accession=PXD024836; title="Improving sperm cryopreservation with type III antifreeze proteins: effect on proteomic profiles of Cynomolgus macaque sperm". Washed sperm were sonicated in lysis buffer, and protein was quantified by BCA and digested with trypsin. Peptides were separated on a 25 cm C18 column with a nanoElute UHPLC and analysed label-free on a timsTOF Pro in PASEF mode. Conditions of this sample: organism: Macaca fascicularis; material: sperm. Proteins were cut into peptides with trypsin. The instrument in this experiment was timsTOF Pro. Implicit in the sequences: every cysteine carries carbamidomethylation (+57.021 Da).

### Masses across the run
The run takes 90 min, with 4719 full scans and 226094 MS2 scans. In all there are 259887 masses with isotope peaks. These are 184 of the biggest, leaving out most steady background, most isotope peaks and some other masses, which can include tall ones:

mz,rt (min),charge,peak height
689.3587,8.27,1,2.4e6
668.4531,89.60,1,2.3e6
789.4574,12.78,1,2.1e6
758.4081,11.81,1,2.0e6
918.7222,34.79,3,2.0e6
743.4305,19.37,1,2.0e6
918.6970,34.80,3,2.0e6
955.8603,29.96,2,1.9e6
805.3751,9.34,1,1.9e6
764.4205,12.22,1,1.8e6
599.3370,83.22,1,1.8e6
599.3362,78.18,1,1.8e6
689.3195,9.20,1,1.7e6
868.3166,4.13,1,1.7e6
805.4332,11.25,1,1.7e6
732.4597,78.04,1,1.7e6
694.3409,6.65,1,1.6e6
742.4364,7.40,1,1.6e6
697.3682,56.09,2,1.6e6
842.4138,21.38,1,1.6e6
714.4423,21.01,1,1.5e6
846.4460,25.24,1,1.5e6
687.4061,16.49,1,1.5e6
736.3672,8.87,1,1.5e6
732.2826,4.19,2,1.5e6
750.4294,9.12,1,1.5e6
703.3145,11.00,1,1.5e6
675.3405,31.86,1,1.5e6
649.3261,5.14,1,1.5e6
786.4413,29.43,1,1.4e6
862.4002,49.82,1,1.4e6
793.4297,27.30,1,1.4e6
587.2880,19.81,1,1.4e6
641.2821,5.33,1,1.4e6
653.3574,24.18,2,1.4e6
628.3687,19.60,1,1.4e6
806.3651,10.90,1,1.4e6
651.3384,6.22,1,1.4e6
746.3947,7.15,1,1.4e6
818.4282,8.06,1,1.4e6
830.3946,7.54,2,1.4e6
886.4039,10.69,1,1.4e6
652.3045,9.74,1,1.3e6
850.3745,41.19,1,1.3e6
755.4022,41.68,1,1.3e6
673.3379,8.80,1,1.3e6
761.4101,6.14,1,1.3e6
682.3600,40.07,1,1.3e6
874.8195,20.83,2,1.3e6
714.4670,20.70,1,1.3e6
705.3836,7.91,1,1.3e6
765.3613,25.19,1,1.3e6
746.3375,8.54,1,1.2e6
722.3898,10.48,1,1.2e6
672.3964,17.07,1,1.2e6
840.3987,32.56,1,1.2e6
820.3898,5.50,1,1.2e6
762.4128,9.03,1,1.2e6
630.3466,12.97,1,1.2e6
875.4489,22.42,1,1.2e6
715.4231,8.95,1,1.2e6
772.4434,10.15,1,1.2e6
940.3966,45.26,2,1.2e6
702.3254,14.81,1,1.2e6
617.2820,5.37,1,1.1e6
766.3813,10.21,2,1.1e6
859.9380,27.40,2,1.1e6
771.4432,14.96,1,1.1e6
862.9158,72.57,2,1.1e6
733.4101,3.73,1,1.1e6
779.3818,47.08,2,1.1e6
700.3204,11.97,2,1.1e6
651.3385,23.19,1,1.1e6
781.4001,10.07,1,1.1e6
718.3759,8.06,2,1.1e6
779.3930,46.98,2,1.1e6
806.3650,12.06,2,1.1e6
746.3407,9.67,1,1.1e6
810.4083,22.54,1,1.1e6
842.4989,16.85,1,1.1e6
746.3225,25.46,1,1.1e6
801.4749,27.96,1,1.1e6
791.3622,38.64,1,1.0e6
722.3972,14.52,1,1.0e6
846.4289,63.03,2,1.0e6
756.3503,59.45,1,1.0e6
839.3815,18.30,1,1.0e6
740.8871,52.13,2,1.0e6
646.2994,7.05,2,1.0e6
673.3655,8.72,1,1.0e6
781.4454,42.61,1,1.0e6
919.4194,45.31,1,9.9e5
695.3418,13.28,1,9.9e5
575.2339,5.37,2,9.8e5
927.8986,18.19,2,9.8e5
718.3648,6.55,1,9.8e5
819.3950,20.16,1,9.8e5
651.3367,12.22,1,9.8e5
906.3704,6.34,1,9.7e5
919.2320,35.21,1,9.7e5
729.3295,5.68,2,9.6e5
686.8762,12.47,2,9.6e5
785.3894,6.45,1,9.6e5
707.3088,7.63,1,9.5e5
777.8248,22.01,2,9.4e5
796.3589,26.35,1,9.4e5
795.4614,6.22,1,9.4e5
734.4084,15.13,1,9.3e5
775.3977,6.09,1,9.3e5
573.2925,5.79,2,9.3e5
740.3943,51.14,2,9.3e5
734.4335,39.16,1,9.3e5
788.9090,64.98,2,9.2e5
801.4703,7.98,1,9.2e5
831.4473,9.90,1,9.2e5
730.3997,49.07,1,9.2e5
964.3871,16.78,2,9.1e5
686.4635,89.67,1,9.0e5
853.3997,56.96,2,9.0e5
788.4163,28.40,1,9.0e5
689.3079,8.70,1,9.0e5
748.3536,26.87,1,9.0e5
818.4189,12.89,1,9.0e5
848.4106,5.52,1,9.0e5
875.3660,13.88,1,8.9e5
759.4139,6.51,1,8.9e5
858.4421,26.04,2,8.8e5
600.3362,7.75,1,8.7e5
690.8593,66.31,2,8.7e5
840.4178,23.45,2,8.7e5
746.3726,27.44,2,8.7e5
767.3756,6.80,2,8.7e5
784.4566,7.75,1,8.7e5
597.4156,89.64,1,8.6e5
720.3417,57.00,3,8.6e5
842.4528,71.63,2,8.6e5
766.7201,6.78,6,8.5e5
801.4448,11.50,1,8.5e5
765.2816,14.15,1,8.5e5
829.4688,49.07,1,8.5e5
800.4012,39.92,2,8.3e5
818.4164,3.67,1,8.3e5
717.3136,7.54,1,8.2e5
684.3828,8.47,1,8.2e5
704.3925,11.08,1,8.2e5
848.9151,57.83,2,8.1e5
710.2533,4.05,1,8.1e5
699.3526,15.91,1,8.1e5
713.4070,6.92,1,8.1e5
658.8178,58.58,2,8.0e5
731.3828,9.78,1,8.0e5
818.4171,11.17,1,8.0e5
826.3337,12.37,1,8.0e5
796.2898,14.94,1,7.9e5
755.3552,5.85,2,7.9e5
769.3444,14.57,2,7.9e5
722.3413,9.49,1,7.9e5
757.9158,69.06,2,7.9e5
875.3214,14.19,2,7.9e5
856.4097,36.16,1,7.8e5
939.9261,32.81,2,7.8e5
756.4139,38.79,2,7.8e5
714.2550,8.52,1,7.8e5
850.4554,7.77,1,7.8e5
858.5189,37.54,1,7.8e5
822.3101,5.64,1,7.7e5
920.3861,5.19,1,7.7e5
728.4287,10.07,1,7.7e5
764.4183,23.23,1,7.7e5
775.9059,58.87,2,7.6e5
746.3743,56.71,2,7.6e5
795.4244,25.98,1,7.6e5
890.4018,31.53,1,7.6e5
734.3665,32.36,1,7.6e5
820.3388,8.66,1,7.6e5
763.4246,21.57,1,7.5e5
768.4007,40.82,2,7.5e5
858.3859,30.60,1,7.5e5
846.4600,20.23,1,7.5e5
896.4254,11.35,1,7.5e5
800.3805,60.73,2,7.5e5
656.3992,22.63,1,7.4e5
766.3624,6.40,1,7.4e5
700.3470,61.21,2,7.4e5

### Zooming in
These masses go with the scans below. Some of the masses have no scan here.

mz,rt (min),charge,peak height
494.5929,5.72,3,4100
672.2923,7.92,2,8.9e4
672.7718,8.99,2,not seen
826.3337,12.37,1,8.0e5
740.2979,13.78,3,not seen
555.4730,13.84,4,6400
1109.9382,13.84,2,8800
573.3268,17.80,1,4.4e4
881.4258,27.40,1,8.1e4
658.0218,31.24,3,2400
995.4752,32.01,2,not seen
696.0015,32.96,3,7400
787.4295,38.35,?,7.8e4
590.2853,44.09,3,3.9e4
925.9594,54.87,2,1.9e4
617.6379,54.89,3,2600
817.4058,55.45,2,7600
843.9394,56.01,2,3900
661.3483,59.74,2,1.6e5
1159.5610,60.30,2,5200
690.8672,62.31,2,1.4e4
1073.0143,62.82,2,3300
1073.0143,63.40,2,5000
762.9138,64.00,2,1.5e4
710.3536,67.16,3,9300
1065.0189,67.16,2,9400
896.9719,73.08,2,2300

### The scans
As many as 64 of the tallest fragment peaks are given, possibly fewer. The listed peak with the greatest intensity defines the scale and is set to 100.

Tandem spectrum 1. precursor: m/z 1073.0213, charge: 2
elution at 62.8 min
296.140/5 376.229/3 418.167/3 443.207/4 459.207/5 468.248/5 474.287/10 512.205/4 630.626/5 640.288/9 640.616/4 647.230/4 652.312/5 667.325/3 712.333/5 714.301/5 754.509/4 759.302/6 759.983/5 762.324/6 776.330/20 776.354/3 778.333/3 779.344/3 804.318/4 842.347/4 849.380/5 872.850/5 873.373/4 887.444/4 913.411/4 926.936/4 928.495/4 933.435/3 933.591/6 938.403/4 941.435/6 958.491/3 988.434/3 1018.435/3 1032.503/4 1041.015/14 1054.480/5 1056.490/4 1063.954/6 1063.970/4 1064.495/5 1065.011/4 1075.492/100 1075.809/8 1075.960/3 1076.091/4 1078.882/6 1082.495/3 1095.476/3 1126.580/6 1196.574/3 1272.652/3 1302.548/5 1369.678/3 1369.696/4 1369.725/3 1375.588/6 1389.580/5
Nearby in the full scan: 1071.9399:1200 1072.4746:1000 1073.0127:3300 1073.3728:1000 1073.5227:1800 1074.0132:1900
Marked peaks: [(474.287, "y4+"), (1272.652, "y10+"), (1369.725, "y11+ +P"), (776.354, "b7+"), (988.434, "b9+ +PD"), (1302.548, "b11+ +WQ"), (759.302, "b7-NH3+"), (1064.495, "precursor-NH3++")]
Best hit: M(ox)MVGNNLPDWQLQQLVDK (tentative) or MM(ox)VGNNLPDWQLQQLVDK (doubtful)
These differ only in where the modification sits.

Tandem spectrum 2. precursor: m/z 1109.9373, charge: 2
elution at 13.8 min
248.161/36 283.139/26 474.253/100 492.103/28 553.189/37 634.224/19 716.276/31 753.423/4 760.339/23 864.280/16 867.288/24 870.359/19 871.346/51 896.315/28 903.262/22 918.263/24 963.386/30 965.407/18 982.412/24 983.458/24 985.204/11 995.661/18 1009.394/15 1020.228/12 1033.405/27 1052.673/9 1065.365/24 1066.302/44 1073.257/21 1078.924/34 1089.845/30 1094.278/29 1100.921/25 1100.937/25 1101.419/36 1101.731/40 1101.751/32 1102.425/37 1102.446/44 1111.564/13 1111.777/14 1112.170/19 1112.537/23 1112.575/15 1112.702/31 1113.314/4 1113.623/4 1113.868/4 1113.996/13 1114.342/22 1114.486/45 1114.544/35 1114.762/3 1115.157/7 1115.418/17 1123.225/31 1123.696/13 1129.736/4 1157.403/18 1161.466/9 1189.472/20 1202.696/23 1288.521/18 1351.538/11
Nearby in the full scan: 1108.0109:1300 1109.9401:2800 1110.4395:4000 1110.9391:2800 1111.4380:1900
Marked peaks: -
Best hit: no reliable match

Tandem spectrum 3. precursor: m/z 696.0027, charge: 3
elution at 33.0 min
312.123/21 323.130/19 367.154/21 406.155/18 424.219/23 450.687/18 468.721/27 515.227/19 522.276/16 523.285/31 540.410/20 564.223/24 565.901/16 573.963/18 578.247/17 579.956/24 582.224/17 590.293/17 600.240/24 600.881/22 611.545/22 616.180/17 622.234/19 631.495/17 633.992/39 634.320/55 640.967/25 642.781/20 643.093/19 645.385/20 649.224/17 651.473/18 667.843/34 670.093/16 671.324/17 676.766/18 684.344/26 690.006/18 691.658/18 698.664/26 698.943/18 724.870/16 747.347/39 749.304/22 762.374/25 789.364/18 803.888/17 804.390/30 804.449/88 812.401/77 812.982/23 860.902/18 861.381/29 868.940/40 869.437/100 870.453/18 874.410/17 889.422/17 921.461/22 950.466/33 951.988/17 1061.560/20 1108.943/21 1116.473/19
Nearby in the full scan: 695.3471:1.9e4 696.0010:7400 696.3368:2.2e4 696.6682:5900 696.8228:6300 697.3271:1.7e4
Marked peaks: [(424.219, "y4+"), (523.285, "y5+ +V"), (804.449, "y8+ +PIA"), (667.843, "y12++"), (812.401, "y15++ +TGM"), (868.940, "y16++ +L"), (950.466, "y17++ +Y"), (522.276, "y10-NH3++"), (724.870, "y13-NH3++"), (803.888, "y15-NH3++"), (690.006, "precursor-H2O+++"), (804.390, "y15-NH3++ M+1")]
Best hit: GEYLTGMHHQQPIAVGGYK (fairly confident)

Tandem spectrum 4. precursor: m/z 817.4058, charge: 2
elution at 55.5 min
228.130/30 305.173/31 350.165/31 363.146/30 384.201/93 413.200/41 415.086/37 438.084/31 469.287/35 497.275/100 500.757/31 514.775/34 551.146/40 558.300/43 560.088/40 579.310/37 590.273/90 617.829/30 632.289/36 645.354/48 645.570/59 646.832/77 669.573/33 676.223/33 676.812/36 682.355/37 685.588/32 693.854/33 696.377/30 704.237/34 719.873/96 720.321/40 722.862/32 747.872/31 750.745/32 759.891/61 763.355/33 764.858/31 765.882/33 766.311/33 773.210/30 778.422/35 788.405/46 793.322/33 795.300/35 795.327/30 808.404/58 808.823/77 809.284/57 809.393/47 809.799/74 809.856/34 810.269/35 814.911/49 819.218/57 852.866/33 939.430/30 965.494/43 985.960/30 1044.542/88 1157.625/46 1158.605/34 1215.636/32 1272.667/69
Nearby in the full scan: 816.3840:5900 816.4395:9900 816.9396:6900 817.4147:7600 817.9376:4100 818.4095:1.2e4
Marked peaks: [(363.146, "y3+ +QES"), (590.273, "y6+ +IGG"), (939.430, "y9+ +TTF"), (384.201, "b3+ +VFH"), (497.275, "b4+ +L"), (1044.542, "b9+"), (1157.625, "b10+ +I"), (579.310, "b10++"), (720.321, "y7-NH3+"), (778.422, "b7-H2O+"), (469.287, "a4+"), (808.404, "precursor-H2O++")]
Best hit: VFHLPTTTFIGGQES (leaning)

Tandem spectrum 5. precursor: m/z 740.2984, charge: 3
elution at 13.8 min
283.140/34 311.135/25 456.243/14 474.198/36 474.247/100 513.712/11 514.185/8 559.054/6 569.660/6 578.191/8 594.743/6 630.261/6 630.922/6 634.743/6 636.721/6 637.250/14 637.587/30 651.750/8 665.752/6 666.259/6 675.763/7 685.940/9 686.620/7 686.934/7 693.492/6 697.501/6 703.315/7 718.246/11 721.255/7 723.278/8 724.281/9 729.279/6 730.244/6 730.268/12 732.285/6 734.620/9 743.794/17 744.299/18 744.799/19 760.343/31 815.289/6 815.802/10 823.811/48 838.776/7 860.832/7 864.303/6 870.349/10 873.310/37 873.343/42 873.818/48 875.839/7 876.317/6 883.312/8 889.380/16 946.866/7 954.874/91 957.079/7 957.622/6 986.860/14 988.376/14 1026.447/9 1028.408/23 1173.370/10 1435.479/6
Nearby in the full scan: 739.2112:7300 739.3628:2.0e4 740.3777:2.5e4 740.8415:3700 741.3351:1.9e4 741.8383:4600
Marked peaks: [(474.247, "y4+"), (703.315, "y6+ +ND"), (760.343, "y7+ +G"), (889.380, "y8+ +E"), (1026.447, "y9+ +H"), (743.794, "y12++ +HYC"), (823.811, "y13++ +C"), (873.343, "y14++ +V"), (954.874, "y15++ +Y"), (1028.408, "y16++ +F"), (685.940, "y16+++"), (311.135, "b2+ +YF"), (474.198, "b3+ +Y"), (870.349, "b6+ +VCH"), (665.752, "b9++ +YCH"), (730.268, "b10++ +E"), (815.802, "b12++ +GN"), (873.310, "b13++ +D"), (456.243, "y4-H2O+"), (666.259, "y11-H2O++"), (815.289, "y13-NH3++"), (864.303, "b13-H2O++"), (283.140, "a2+"), (734.620, "precursor-NH3+++"), (744.299, "y12++ M+1"), (744.799, "y12++ M+2"), (873.818, "b13++ M+1")]
Best hit: YFYVCHYCHEGNDPETK (confident)

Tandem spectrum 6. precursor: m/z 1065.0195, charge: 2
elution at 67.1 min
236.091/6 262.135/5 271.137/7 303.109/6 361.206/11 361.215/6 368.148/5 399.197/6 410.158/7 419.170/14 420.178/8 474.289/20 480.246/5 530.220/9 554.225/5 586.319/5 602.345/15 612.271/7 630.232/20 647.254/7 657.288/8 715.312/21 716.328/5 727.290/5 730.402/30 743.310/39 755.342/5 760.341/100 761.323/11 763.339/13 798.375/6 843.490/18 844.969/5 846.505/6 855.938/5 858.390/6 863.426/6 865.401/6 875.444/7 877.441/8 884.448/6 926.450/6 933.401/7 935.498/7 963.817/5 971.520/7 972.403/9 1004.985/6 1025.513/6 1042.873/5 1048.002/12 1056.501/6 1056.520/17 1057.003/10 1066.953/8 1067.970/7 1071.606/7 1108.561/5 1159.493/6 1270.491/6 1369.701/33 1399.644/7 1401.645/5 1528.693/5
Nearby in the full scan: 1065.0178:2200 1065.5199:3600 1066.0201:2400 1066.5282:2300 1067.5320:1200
Marked peaks: [(262.135, "y2+ +DK"), (361.206, "y3+ +V"), (474.289, "y4+ +L"), (602.345, "y5+ +Q"), (730.402, "y6+ +Q"), (843.490, "y7+ +L"), (1369.701, "y11+"), (855.938, "y14++ +NNL"), (884.448, "y15++ +G"), (419.170, "b4+"), (647.254, "b6+ +NN"), (760.341, "b7+ +L"), (1399.644, "b12+"), (875.444, "y15-H2O++"), (630.232, "b6-NH3+"), (743.310, "b7-NH3+"), (1056.520, "precursor-NH3++"), (271.137, "int VGN"), (399.197, "int GNNL")]
Best hit: MMVGNNLPDWQLQQLVDK (confident)

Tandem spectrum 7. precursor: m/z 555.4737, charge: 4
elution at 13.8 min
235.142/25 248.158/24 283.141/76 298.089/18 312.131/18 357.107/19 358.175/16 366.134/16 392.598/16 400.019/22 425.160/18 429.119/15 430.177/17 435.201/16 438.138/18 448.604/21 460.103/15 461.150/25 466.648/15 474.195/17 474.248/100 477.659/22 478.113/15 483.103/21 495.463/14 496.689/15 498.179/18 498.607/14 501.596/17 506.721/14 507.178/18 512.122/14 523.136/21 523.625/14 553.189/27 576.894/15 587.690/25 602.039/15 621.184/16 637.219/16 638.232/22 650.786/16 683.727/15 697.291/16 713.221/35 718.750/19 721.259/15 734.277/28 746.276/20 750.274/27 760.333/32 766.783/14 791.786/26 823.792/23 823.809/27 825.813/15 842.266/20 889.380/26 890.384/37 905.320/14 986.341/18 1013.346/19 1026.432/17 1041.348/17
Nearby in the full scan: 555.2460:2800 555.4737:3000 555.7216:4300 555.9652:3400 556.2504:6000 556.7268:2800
The same neutral mass as scan 5, at another charge and at about the same time. Shared peaks include that scan's b3+, y4+, y7+, y8+, y9+ and y13++.
Marked peaks: [(248.158, "y2+ +TK"), (474.248, "y4+ +PE"), (760.333, "y7+ +GND"), (889.380, "y8+ +E"), (1026.432, "y9+ +H"), (823.809, "y13++"), (474.195, "b3+ +YFY"), (721.259, "b10-H2O++"), (283.141, "a2+"), (461.150, "int CHY"), (621.184, "int CHYC")]
Best hit: YFYVCHYCHEGNDPETK (fairly confident)

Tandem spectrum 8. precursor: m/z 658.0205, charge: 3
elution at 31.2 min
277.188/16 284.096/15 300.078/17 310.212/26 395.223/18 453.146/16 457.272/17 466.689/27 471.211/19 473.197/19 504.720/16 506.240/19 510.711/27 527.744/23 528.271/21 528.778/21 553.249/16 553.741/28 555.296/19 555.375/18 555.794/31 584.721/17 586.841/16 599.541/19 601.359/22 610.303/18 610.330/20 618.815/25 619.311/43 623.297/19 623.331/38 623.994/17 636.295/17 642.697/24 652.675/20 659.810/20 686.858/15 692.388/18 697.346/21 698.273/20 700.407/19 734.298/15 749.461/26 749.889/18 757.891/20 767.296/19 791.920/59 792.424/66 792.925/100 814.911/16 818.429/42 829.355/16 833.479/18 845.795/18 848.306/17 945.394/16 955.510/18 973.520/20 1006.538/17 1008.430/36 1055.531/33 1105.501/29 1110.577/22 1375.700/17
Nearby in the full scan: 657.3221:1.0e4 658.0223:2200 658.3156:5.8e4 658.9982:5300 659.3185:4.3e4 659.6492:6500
Marked peaks: [(973.520, "y9+"), (1110.577, "y10+ +H"), (555.794, "y10++"), (686.858, "y12++ +VY"), (791.920, "y14++ +PI"), (528.778, "b9++"), (457.272, "y4-H2O+"), (955.510, "y9-H2O+"), (792.424, "y14++ M+1"), (792.925, "y14++ M+2")]
Best hit: NFKPIVYHGVNLDQTVK (fairly confident)

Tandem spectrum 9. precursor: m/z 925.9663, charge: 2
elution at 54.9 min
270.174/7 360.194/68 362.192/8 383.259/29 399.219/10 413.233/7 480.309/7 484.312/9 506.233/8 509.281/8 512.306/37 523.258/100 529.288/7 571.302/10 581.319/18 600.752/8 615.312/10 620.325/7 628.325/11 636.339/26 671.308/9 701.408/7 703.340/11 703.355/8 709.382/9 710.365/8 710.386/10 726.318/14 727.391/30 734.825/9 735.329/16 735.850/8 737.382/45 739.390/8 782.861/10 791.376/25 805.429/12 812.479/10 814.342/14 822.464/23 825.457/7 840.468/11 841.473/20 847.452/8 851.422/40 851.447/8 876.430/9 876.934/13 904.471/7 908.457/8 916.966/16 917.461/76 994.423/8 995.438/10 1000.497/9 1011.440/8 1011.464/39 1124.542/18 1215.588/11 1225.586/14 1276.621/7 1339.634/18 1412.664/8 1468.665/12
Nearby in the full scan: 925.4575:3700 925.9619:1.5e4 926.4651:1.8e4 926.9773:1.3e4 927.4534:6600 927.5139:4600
Marked peaks: [(360.194, "y3+ +GQR"), (523.258, "y4+ +Y"), (636.339, "y5+ +L"), (737.382, "y6+ +T"), (851.422, "y7+ +N"), (1011.464, "y8+ +C"), (506.233, "y8++"), (1124.542, "y9+ +L"), (1225.586, "y10+ +T"), (1339.634, "y11+ +N"), (1468.665, "y12+ +E"), (734.825, "y12++"), (791.376, "y13++ +I"), (876.430, "y15++ +GL"), (270.174, "b3+ +VGL"), (383.259, "b4+ +I"), (512.306, "b5+ +E"), (727.391, "b7+ +NT"), (840.468, "b8+ +L"), (1000.497, "b9+ +C"), (1215.588, "b11+ +NT"), (994.423, "y8-NH3+"), (726.318, "y12-NH3++"), (782.861, "y13-NH3++"), (709.382, "b7-H2O+"), (710.365, "b7-NH3+"), (822.464, "b8-H2O+"), (812.479, "a8+"), (916.966, "precursor-H2O++"), (917.461, "precursor-NH3++"), (413.233, "int GLIE"), (876.934, "y15++ M+1")]
Best hit: VGLIENTLCNTLYGQR (confident)

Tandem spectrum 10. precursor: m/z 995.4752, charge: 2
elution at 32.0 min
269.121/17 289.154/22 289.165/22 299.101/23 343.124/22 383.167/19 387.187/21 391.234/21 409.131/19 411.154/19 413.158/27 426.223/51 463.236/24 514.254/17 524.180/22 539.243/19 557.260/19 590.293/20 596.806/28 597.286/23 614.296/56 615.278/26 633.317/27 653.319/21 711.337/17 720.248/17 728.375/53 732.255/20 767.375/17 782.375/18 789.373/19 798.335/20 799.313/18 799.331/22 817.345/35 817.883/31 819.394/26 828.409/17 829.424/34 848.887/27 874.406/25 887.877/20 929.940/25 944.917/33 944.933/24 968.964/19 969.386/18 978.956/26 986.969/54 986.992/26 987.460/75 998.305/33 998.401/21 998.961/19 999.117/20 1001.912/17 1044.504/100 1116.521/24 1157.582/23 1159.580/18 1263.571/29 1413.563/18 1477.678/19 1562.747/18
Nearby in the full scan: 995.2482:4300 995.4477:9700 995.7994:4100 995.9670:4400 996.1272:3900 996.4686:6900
Marked peaks: [(289.165, "y2+ +NR"), (426.223, "y3+ +H"), (614.296, "y5+ +TS"), (1044.504, "y9+"), (1157.582, "y10+ +L"), (1562.747, "y14+"), (874.406, "y16++ +NA"), (1263.571, "b12+"), (1477.678, "b14+ +LT"), (597.286, "y5-NH3+"), (514.254, "y9-NH3++"), (929.940, "y17-H2O++"), (539.243, "b6-NH3+"), (986.969, "precursor-NH3++")]
Best hit: IENAGANYLSETLTSHNR (fairly confident)

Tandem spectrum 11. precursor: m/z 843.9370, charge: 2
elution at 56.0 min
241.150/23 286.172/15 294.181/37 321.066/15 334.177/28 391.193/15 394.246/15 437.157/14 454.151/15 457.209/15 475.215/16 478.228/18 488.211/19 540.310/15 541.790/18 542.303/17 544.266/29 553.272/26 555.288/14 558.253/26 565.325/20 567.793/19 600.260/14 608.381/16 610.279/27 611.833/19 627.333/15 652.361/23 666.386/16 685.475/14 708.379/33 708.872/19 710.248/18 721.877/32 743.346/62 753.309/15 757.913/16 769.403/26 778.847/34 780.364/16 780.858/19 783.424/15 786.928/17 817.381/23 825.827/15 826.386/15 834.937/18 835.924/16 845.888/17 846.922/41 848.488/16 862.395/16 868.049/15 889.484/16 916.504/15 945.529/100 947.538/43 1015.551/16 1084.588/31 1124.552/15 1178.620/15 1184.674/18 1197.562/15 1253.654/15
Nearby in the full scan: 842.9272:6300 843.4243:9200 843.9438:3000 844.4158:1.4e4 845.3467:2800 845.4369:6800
Marked peaks: [(294.181, "y2+ +FK"), (945.529, "y8+"), (708.379, "y12++"), (757.913, "y13++ +V"), (488.211, "b5-H2O+"), (834.937, "precursor-H2O++")]
Best hit: DGVYAVHPQLDVVFK (tentative)

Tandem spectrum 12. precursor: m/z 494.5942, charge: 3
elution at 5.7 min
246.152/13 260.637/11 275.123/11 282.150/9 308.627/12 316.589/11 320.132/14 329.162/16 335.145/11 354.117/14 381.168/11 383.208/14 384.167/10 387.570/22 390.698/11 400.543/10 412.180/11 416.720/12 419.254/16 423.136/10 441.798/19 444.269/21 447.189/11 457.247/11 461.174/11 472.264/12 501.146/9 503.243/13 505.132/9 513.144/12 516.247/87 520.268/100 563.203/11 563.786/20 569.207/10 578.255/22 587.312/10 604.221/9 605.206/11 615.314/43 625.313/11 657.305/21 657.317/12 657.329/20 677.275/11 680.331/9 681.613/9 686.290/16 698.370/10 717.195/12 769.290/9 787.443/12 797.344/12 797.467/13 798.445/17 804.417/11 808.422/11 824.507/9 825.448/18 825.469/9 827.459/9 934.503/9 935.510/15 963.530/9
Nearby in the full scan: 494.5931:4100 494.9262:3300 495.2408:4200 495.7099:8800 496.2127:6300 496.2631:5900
Marked peaks: [(246.152, "y2+ +AR"), (383.208, "y3+ +H"), (520.268, "y4+ +H"), (260.637, "y4++"), (657.329, "y5+ +H"), (329.162, "y5++"), (516.247, "b4+"), (615.314, "b5+ +V"), (825.448, "b7+ +PL"), (503.243, "y4-NH3+"), (808.422, "b7-NH3+"), (412.180, "int HHH")]
Best hit: FRPDVPLHHHAR (confident)

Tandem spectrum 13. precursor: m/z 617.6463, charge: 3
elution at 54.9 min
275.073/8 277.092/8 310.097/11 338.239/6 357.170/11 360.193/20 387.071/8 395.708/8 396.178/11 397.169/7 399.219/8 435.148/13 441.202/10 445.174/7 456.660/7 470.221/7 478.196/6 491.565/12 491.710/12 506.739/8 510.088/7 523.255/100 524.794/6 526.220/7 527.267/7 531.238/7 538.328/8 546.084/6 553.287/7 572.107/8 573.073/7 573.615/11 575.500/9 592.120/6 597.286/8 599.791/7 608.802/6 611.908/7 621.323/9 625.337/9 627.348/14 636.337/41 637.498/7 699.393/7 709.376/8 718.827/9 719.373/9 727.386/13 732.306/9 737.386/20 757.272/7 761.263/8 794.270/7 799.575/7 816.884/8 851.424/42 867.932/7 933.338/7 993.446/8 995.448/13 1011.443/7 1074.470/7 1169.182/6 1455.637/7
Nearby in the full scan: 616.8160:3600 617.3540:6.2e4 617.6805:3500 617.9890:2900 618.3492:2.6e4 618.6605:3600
Same neutral mass as scan 9, at another charge and at about the same time. The peaks in common include that scan's b7+, y3+, y4+, y5+, y6+ and y7+.
Marked peaks: [(360.193, "y3+ +GQR"), (523.255, "y4+ +Y"), (636.337, "y5+ +L"), (737.386, "y6+ +T"), (851.424, "y7+ +N"), (727.386, "b7+"), (719.373, "y6-H2O+"), (993.446, "y8-H2O+"), (709.376, "b7-H2O+"), (699.393, "a7+"), (357.170, "int IEN")]
Best hit: VGLIENTLCNTLYGQR (fairly confident)

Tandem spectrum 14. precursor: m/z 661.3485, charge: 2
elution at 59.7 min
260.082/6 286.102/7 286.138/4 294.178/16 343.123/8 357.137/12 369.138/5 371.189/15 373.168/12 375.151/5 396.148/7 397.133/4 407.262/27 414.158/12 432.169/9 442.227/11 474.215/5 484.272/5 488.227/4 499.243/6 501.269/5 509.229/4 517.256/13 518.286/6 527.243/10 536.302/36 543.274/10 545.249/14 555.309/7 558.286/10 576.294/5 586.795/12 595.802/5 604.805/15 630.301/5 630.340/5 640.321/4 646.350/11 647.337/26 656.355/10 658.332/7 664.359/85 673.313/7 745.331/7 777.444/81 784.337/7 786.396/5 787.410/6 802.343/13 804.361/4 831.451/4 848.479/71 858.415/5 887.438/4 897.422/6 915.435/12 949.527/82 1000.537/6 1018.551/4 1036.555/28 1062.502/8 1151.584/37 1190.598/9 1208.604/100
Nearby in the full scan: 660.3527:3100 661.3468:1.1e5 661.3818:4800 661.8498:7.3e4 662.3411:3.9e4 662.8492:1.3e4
Marked peaks: [(294.178, "y2+ +FK"), (407.262, "y3+ +L"), (536.302, "y4+ +E"), (664.359, "y5+ +Q"), (1208.604, "y10+"), (604.805, "y10++"), (658.332, "b6+"), (786.396, "b7+ +Q"), (915.435, "b8+ +E"), (646.350, "y5-H2O+"), (647.337, "y5-NH3+"), (1190.598, "y10-H2O+"), (595.802, "y10-H2O++"), (640.321, "b6-H2O+"), (897.422, "b8-H2O+"), (630.340, "a6+"), (887.438, "a8+"), (371.189, "int QEL"), (442.227, "int AQEL"), (474.215, "int SKQ(deam)E")]
Best hit: ISKQ(deam)EAQELFK (fairly confident)

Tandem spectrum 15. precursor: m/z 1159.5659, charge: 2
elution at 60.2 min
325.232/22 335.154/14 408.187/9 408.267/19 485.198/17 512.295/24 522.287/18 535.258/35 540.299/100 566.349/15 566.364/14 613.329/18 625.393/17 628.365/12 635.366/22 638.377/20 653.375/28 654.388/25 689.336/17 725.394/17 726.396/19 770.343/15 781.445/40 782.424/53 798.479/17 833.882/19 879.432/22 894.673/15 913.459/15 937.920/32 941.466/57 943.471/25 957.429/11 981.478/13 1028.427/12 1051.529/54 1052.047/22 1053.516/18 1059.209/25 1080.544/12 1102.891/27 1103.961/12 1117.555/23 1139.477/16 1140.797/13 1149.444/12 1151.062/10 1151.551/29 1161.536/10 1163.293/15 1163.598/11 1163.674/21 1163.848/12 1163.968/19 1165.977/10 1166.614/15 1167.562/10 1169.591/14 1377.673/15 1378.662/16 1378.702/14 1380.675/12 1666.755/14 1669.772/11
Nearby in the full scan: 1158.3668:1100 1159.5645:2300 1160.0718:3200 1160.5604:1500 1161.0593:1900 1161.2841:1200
Marked peaks: [(335.154, "y2+ +CR"), (535.258, "y4+ +SL"), (1080.544, "y9+"), (1151.551, "y10+ +A"), (1377.673, "y12+ +PE"), (689.336, "y12++"), (1051.529, "y18++"), (540.299, "b5+"), (653.375, "b6+ +L"), (781.445, "b7+ +Q"), (941.466, "b8+ +C"), (1167.562, "b10+ +PE"), (522.287, "b5-H2O+"), (635.366, "b6-H2O+"), (1151.062, "precursor-NH3++"), (725.394, "int PLLLQC")]
Best hit: SEPLLLQCPEATTTELSLCR (fairly confident)

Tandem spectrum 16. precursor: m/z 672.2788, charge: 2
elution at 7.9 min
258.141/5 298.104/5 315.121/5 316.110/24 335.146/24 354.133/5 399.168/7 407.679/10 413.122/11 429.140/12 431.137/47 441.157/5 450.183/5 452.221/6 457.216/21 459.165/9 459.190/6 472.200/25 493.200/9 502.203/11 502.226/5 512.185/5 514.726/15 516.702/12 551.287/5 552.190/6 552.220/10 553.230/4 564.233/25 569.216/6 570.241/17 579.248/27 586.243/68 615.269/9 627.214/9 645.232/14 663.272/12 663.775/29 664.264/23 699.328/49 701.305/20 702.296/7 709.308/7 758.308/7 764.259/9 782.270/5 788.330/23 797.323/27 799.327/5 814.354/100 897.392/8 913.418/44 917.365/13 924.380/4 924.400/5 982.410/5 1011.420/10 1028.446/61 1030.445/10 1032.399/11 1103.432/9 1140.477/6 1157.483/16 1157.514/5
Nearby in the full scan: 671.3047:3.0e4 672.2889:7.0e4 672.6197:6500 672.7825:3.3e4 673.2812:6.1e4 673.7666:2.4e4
Marked peaks: [(335.146, "y2+ +CR"), (472.200, "y3+ +H"), (586.243, "y4+ +N"), (699.328, "y5+ +L"), (814.354, "y6+ +D"), (407.679, "y6++"), (913.418, "y7+ +V"), (457.216, "y7++"), (1028.446, "y8+ +D"), (514.726, "y8++"), (1157.483, "y9+ +E"), (579.248, "y9++"), (316.110, "b3+ +DAE"), (431.137, "b4+ +D"), (645.232, "b6+ +VD"), (758.308, "b7+ +L"), (569.216, "y4-NH3+"), (797.323, "y6-NH3+"), (399.168, "y6-NH3++"), (1011.420, "y8-NH3+"), (1140.477, "y9-NH3+"), (570.241, "y9-H2O++"), (298.104, "b3-H2O+"), (413.122, "b4-H2O+"), (512.185, "b5-H2O+"), (627.214, "b6-H2O+"), (663.272, "precursor-H2O++"), (663.775, "precursor-NH3++"), (459.165, "int EDVD")]
Best hit: DAEDVDLNHCR (confident)

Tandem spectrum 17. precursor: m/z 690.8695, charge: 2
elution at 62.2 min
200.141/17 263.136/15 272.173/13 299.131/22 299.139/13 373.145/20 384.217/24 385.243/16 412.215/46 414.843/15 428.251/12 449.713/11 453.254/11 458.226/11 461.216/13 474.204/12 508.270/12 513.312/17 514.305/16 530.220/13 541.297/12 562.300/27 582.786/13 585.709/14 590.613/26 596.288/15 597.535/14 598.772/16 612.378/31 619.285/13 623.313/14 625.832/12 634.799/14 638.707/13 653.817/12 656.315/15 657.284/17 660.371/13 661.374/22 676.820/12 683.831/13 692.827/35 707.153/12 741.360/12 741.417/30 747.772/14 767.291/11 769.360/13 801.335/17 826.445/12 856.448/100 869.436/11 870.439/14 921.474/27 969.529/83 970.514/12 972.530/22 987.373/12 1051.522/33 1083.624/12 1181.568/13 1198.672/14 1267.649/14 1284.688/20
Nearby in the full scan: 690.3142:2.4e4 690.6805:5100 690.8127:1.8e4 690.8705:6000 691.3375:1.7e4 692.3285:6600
Marked peaks: [(272.173, "y2+ +PR"), (513.312, "y4+ +QL"), (612.378, "y5+ +V"), (741.417, "y6+ +E"), (856.448, "y7+ +D"), (969.529, "y8+ +L"), (299.131, "b3+ +PSN"), (412.215, "b4+ +L"), (769.360, "b7+ +LDE"), (508.270, "b5-NH3+"), (428.251, "int SNLL")]
Best hit: PSNLLDEVQLPR (confident)

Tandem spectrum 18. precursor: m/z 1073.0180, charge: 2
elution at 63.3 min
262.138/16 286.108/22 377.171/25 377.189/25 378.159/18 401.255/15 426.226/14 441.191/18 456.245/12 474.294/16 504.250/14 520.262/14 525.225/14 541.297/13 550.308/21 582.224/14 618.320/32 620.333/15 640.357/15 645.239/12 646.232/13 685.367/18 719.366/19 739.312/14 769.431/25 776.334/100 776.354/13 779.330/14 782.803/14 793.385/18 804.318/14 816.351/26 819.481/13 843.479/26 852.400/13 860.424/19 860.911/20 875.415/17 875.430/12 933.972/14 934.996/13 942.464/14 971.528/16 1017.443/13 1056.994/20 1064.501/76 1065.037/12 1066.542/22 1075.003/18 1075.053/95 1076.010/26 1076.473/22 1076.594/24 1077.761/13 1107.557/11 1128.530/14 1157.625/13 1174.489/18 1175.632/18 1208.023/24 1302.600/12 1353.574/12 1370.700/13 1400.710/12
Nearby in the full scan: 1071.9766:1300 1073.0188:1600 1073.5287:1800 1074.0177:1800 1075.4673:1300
Marked peaks: [(262.138, "y2+ +DK"), (474.294, "y4+ +LV"), (843.479, "y7+ +LQQ"), (971.528, "y8+ +Q"), (1157.625, "y9+ +W"), (685.367, "y11++ +PD"), (933.972, "y16++"), (776.334, "b7+"), (1174.489, "b10+ +PDW"), (875.430, "y15-H2O++"), (645.239, "b6-H2O+"), (646.232, "b6-NH3+"), (1064.501, "precursor-NH3++"), (456.245, "int QLVD")]
Best hit: MM(ox)VGNNLPDWQLQQLVDK (tentative) or M(ox)MVGNNLPDWQLQQLVDK (tentative)
These differ only in where the modification sits.

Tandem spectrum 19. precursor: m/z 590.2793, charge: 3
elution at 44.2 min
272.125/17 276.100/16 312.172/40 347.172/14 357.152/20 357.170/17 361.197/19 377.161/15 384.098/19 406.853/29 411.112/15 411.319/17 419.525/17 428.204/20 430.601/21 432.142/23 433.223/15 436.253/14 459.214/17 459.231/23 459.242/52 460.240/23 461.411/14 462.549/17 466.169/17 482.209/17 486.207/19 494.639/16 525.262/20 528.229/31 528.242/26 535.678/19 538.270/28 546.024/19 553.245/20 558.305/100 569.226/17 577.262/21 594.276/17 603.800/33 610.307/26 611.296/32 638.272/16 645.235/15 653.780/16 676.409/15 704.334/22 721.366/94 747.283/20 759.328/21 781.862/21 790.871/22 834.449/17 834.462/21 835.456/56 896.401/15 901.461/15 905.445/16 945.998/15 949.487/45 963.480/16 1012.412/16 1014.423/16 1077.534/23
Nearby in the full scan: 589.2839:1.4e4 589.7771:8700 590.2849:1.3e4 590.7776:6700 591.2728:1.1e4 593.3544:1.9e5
Marked peaks: [(312.172, "y2+ +HR"), (459.242, "y3+ +F"), (558.305, "y4+ +V"), (721.366, "y5+ +Y"), (361.197, "y5++"), (834.462, "y6+ +L"), (949.487, "y7+ +D"), (1077.534, "y8+ +Q"), (603.800, "y9++ +E"), (790.871, "y12++ +CTL"), (704.334, "y5-NH3+"), (781.862, "y12-H2O++"), (432.142, "b4-H2O+"), (357.170, "int QDL")]
Best hit: STCTLEQDLYVFHR (confident)

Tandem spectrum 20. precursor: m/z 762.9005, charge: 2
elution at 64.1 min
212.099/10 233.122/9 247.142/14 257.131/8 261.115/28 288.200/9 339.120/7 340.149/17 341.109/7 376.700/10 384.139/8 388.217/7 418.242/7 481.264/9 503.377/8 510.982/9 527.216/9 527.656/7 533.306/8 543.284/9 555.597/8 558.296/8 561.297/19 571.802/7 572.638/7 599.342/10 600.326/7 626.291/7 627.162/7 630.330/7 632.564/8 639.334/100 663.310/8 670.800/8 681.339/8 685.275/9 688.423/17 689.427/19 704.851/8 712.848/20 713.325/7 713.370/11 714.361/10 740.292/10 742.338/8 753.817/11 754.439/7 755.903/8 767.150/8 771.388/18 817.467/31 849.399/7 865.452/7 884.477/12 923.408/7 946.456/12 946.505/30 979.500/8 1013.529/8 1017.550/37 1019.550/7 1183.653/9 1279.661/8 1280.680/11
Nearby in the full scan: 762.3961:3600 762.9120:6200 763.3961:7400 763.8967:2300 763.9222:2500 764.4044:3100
Marked peaks: [(288.200, "y2+ +LR"), (688.423, "y6+"), (817.467, "y7+ +E"), (946.505, "y8+ +E"), (1017.550, "y9+ +A"), (639.334, "y11++ +PY"), (247.142, "b2+ +VF"), (923.408, "b8+"), (630.330, "y11-H2O++"), (689.427, "y6+ M+1")]
Best hit: VFPYAEESLSLLR at M+1 (confident)

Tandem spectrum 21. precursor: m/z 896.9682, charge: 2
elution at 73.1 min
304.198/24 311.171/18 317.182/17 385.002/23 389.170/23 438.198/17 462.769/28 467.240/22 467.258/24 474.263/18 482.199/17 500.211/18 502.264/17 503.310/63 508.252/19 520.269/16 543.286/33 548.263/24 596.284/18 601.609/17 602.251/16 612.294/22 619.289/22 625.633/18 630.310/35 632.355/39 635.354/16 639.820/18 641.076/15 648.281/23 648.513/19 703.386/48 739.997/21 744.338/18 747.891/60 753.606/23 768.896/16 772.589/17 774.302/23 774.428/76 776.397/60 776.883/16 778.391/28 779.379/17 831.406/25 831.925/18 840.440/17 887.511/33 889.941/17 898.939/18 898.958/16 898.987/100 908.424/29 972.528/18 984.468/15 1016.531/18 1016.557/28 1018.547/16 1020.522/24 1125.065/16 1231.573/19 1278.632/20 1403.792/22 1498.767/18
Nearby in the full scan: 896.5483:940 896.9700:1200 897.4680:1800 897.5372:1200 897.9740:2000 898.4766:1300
Marked peaks: [(503.310, "y5+"), (632.355, "y6+ +E"), (703.386, "y7+ +A"), (774.428, "y8+ +A"), (887.511, "y9+ +L"), (1016.557, "y10+ +E"), (747.891, "y14++"), (776.397, "y15++ +G"), (840.440, "y16++ +Q"), (543.286, "b5+"), (630.310, "b6+ +S"), (831.406, "y16-H2O++"), (831.925, "y16-NH3++")]
Best hit: LQGPFSFELAAESIGVK (confident)

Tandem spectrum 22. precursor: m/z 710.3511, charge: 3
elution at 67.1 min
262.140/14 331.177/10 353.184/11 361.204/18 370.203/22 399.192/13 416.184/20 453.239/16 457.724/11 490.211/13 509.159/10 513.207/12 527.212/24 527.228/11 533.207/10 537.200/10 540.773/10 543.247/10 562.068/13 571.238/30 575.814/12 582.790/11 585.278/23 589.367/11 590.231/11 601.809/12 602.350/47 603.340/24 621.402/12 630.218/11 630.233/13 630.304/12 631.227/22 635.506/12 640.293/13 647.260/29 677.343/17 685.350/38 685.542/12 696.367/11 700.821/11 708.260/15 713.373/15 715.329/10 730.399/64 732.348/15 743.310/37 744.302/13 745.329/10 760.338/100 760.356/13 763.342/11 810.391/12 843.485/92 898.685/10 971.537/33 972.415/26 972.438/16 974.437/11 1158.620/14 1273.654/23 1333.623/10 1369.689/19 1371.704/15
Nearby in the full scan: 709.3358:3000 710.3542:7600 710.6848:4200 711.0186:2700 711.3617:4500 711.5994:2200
The same neutral mass as scan 6, in a different charge state and at about the same time. Shared peaks include scan 6's b6+, b7+, y2+, y3+, y5+, y6+, y7+ and y11+.
Marked peaks: [(262.140, "y2+ +DK"), (361.204, "y3+ +V"), (602.350, "y5+ +QL"), (730.399, "y6+ +Q"), (843.485, "y7+ +L"), (971.537, "y8+ +Q"), (1369.689, "y11+ +PDW"), (685.350, "y11++"), (533.207, "b5+"), (647.260, "b6+ +N"), (760.356, "b7+ +L"), (972.438, "b9+ +PD"), (713.373, "y6-NH3+"), (630.233, "b6-NH3+"), (743.310, "b7-NH3+"), (732.348, "a7+"), (370.203, "int QLQ"), (399.192, "int GNNL"), (543.247, "int DWQL")]
Best hit: MMVGNNLPDWQLQQLVDK (confident)

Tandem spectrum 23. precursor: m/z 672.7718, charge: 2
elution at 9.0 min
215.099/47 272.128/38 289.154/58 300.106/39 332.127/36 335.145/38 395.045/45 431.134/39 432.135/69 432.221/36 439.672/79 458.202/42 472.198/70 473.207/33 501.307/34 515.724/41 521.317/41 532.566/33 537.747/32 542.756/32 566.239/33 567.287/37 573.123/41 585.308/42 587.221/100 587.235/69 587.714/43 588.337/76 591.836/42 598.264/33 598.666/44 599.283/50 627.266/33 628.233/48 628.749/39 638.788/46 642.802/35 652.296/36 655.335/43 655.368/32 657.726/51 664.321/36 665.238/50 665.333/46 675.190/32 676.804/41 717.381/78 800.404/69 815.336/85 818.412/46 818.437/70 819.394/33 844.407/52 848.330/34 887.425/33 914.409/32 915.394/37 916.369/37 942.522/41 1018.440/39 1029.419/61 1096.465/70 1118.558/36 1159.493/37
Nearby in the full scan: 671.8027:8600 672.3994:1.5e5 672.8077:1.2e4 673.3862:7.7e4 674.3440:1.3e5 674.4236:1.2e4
Against scan 16, the neutral mass is about 0.99 Da heavier. The peaks in common include scan 16's b4+, y2+ and y3+. Shifted by that mass: that scan's y4+ to 587.235, y6+ to 815.336, y7+ to 914.409, y8+ to 1029.419.
Marked peaks: [(335.145, "y2+ +CR"), (472.198, "y3+ +H"), (587.235, "y4+ +N(deam)"), (815.336, "y6+ +DL"), (914.409, "y7+ +V"), (1029.419, "y8+ +D"), (431.134, "b4+")]
Best hit: DAEDVDLN(deam)HCR (leaning)

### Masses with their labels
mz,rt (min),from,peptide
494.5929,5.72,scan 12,FRPDVPLHHHAR
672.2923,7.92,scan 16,DAEDVDLNHCR
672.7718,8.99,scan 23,DAEDVDLN(deam)HCR (uncertain)
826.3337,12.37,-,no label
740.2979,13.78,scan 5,YFYVCHYCHEGNDPETK
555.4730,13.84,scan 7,YFYVCHYCHEGNDPETK
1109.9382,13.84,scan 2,no label
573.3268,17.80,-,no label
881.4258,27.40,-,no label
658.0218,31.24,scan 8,NFKPIVYHGVNLDQTVK
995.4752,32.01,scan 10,IENAGANYLSETLTSHNR
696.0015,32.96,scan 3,GEYLTGMHHQQPIAVGGYK
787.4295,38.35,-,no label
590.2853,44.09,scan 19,STCTLEQDLYVFHR
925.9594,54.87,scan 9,VGLIENTLCNTLYGQR
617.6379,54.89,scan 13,VGLIENTLCNTLYGQR
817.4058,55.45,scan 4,VFHLPTTTFIGGQES (uncertain)
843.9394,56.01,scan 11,DGVYAVHPQLDVVFK (uncertain)
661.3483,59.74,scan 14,ISKQ(deam)EAQELFK
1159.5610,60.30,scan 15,SEPLLLQCPEATTTELSLCR
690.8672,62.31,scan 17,PSNLLDEVQLPR
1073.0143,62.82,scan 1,M(ox)MVGNNLPDWQLQQLVDK (site uncertain)
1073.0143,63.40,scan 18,MM(ox)VGNNLPDWQLQQLVDK (site uncertain)
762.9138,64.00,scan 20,VFPYAEESLSLLR at M+1
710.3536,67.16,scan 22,MMVGNNLPDWQLQQLVDK
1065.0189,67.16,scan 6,MMVGNNLPDWQLQQLVDK
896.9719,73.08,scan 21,LQGPFSFELAAESIGVK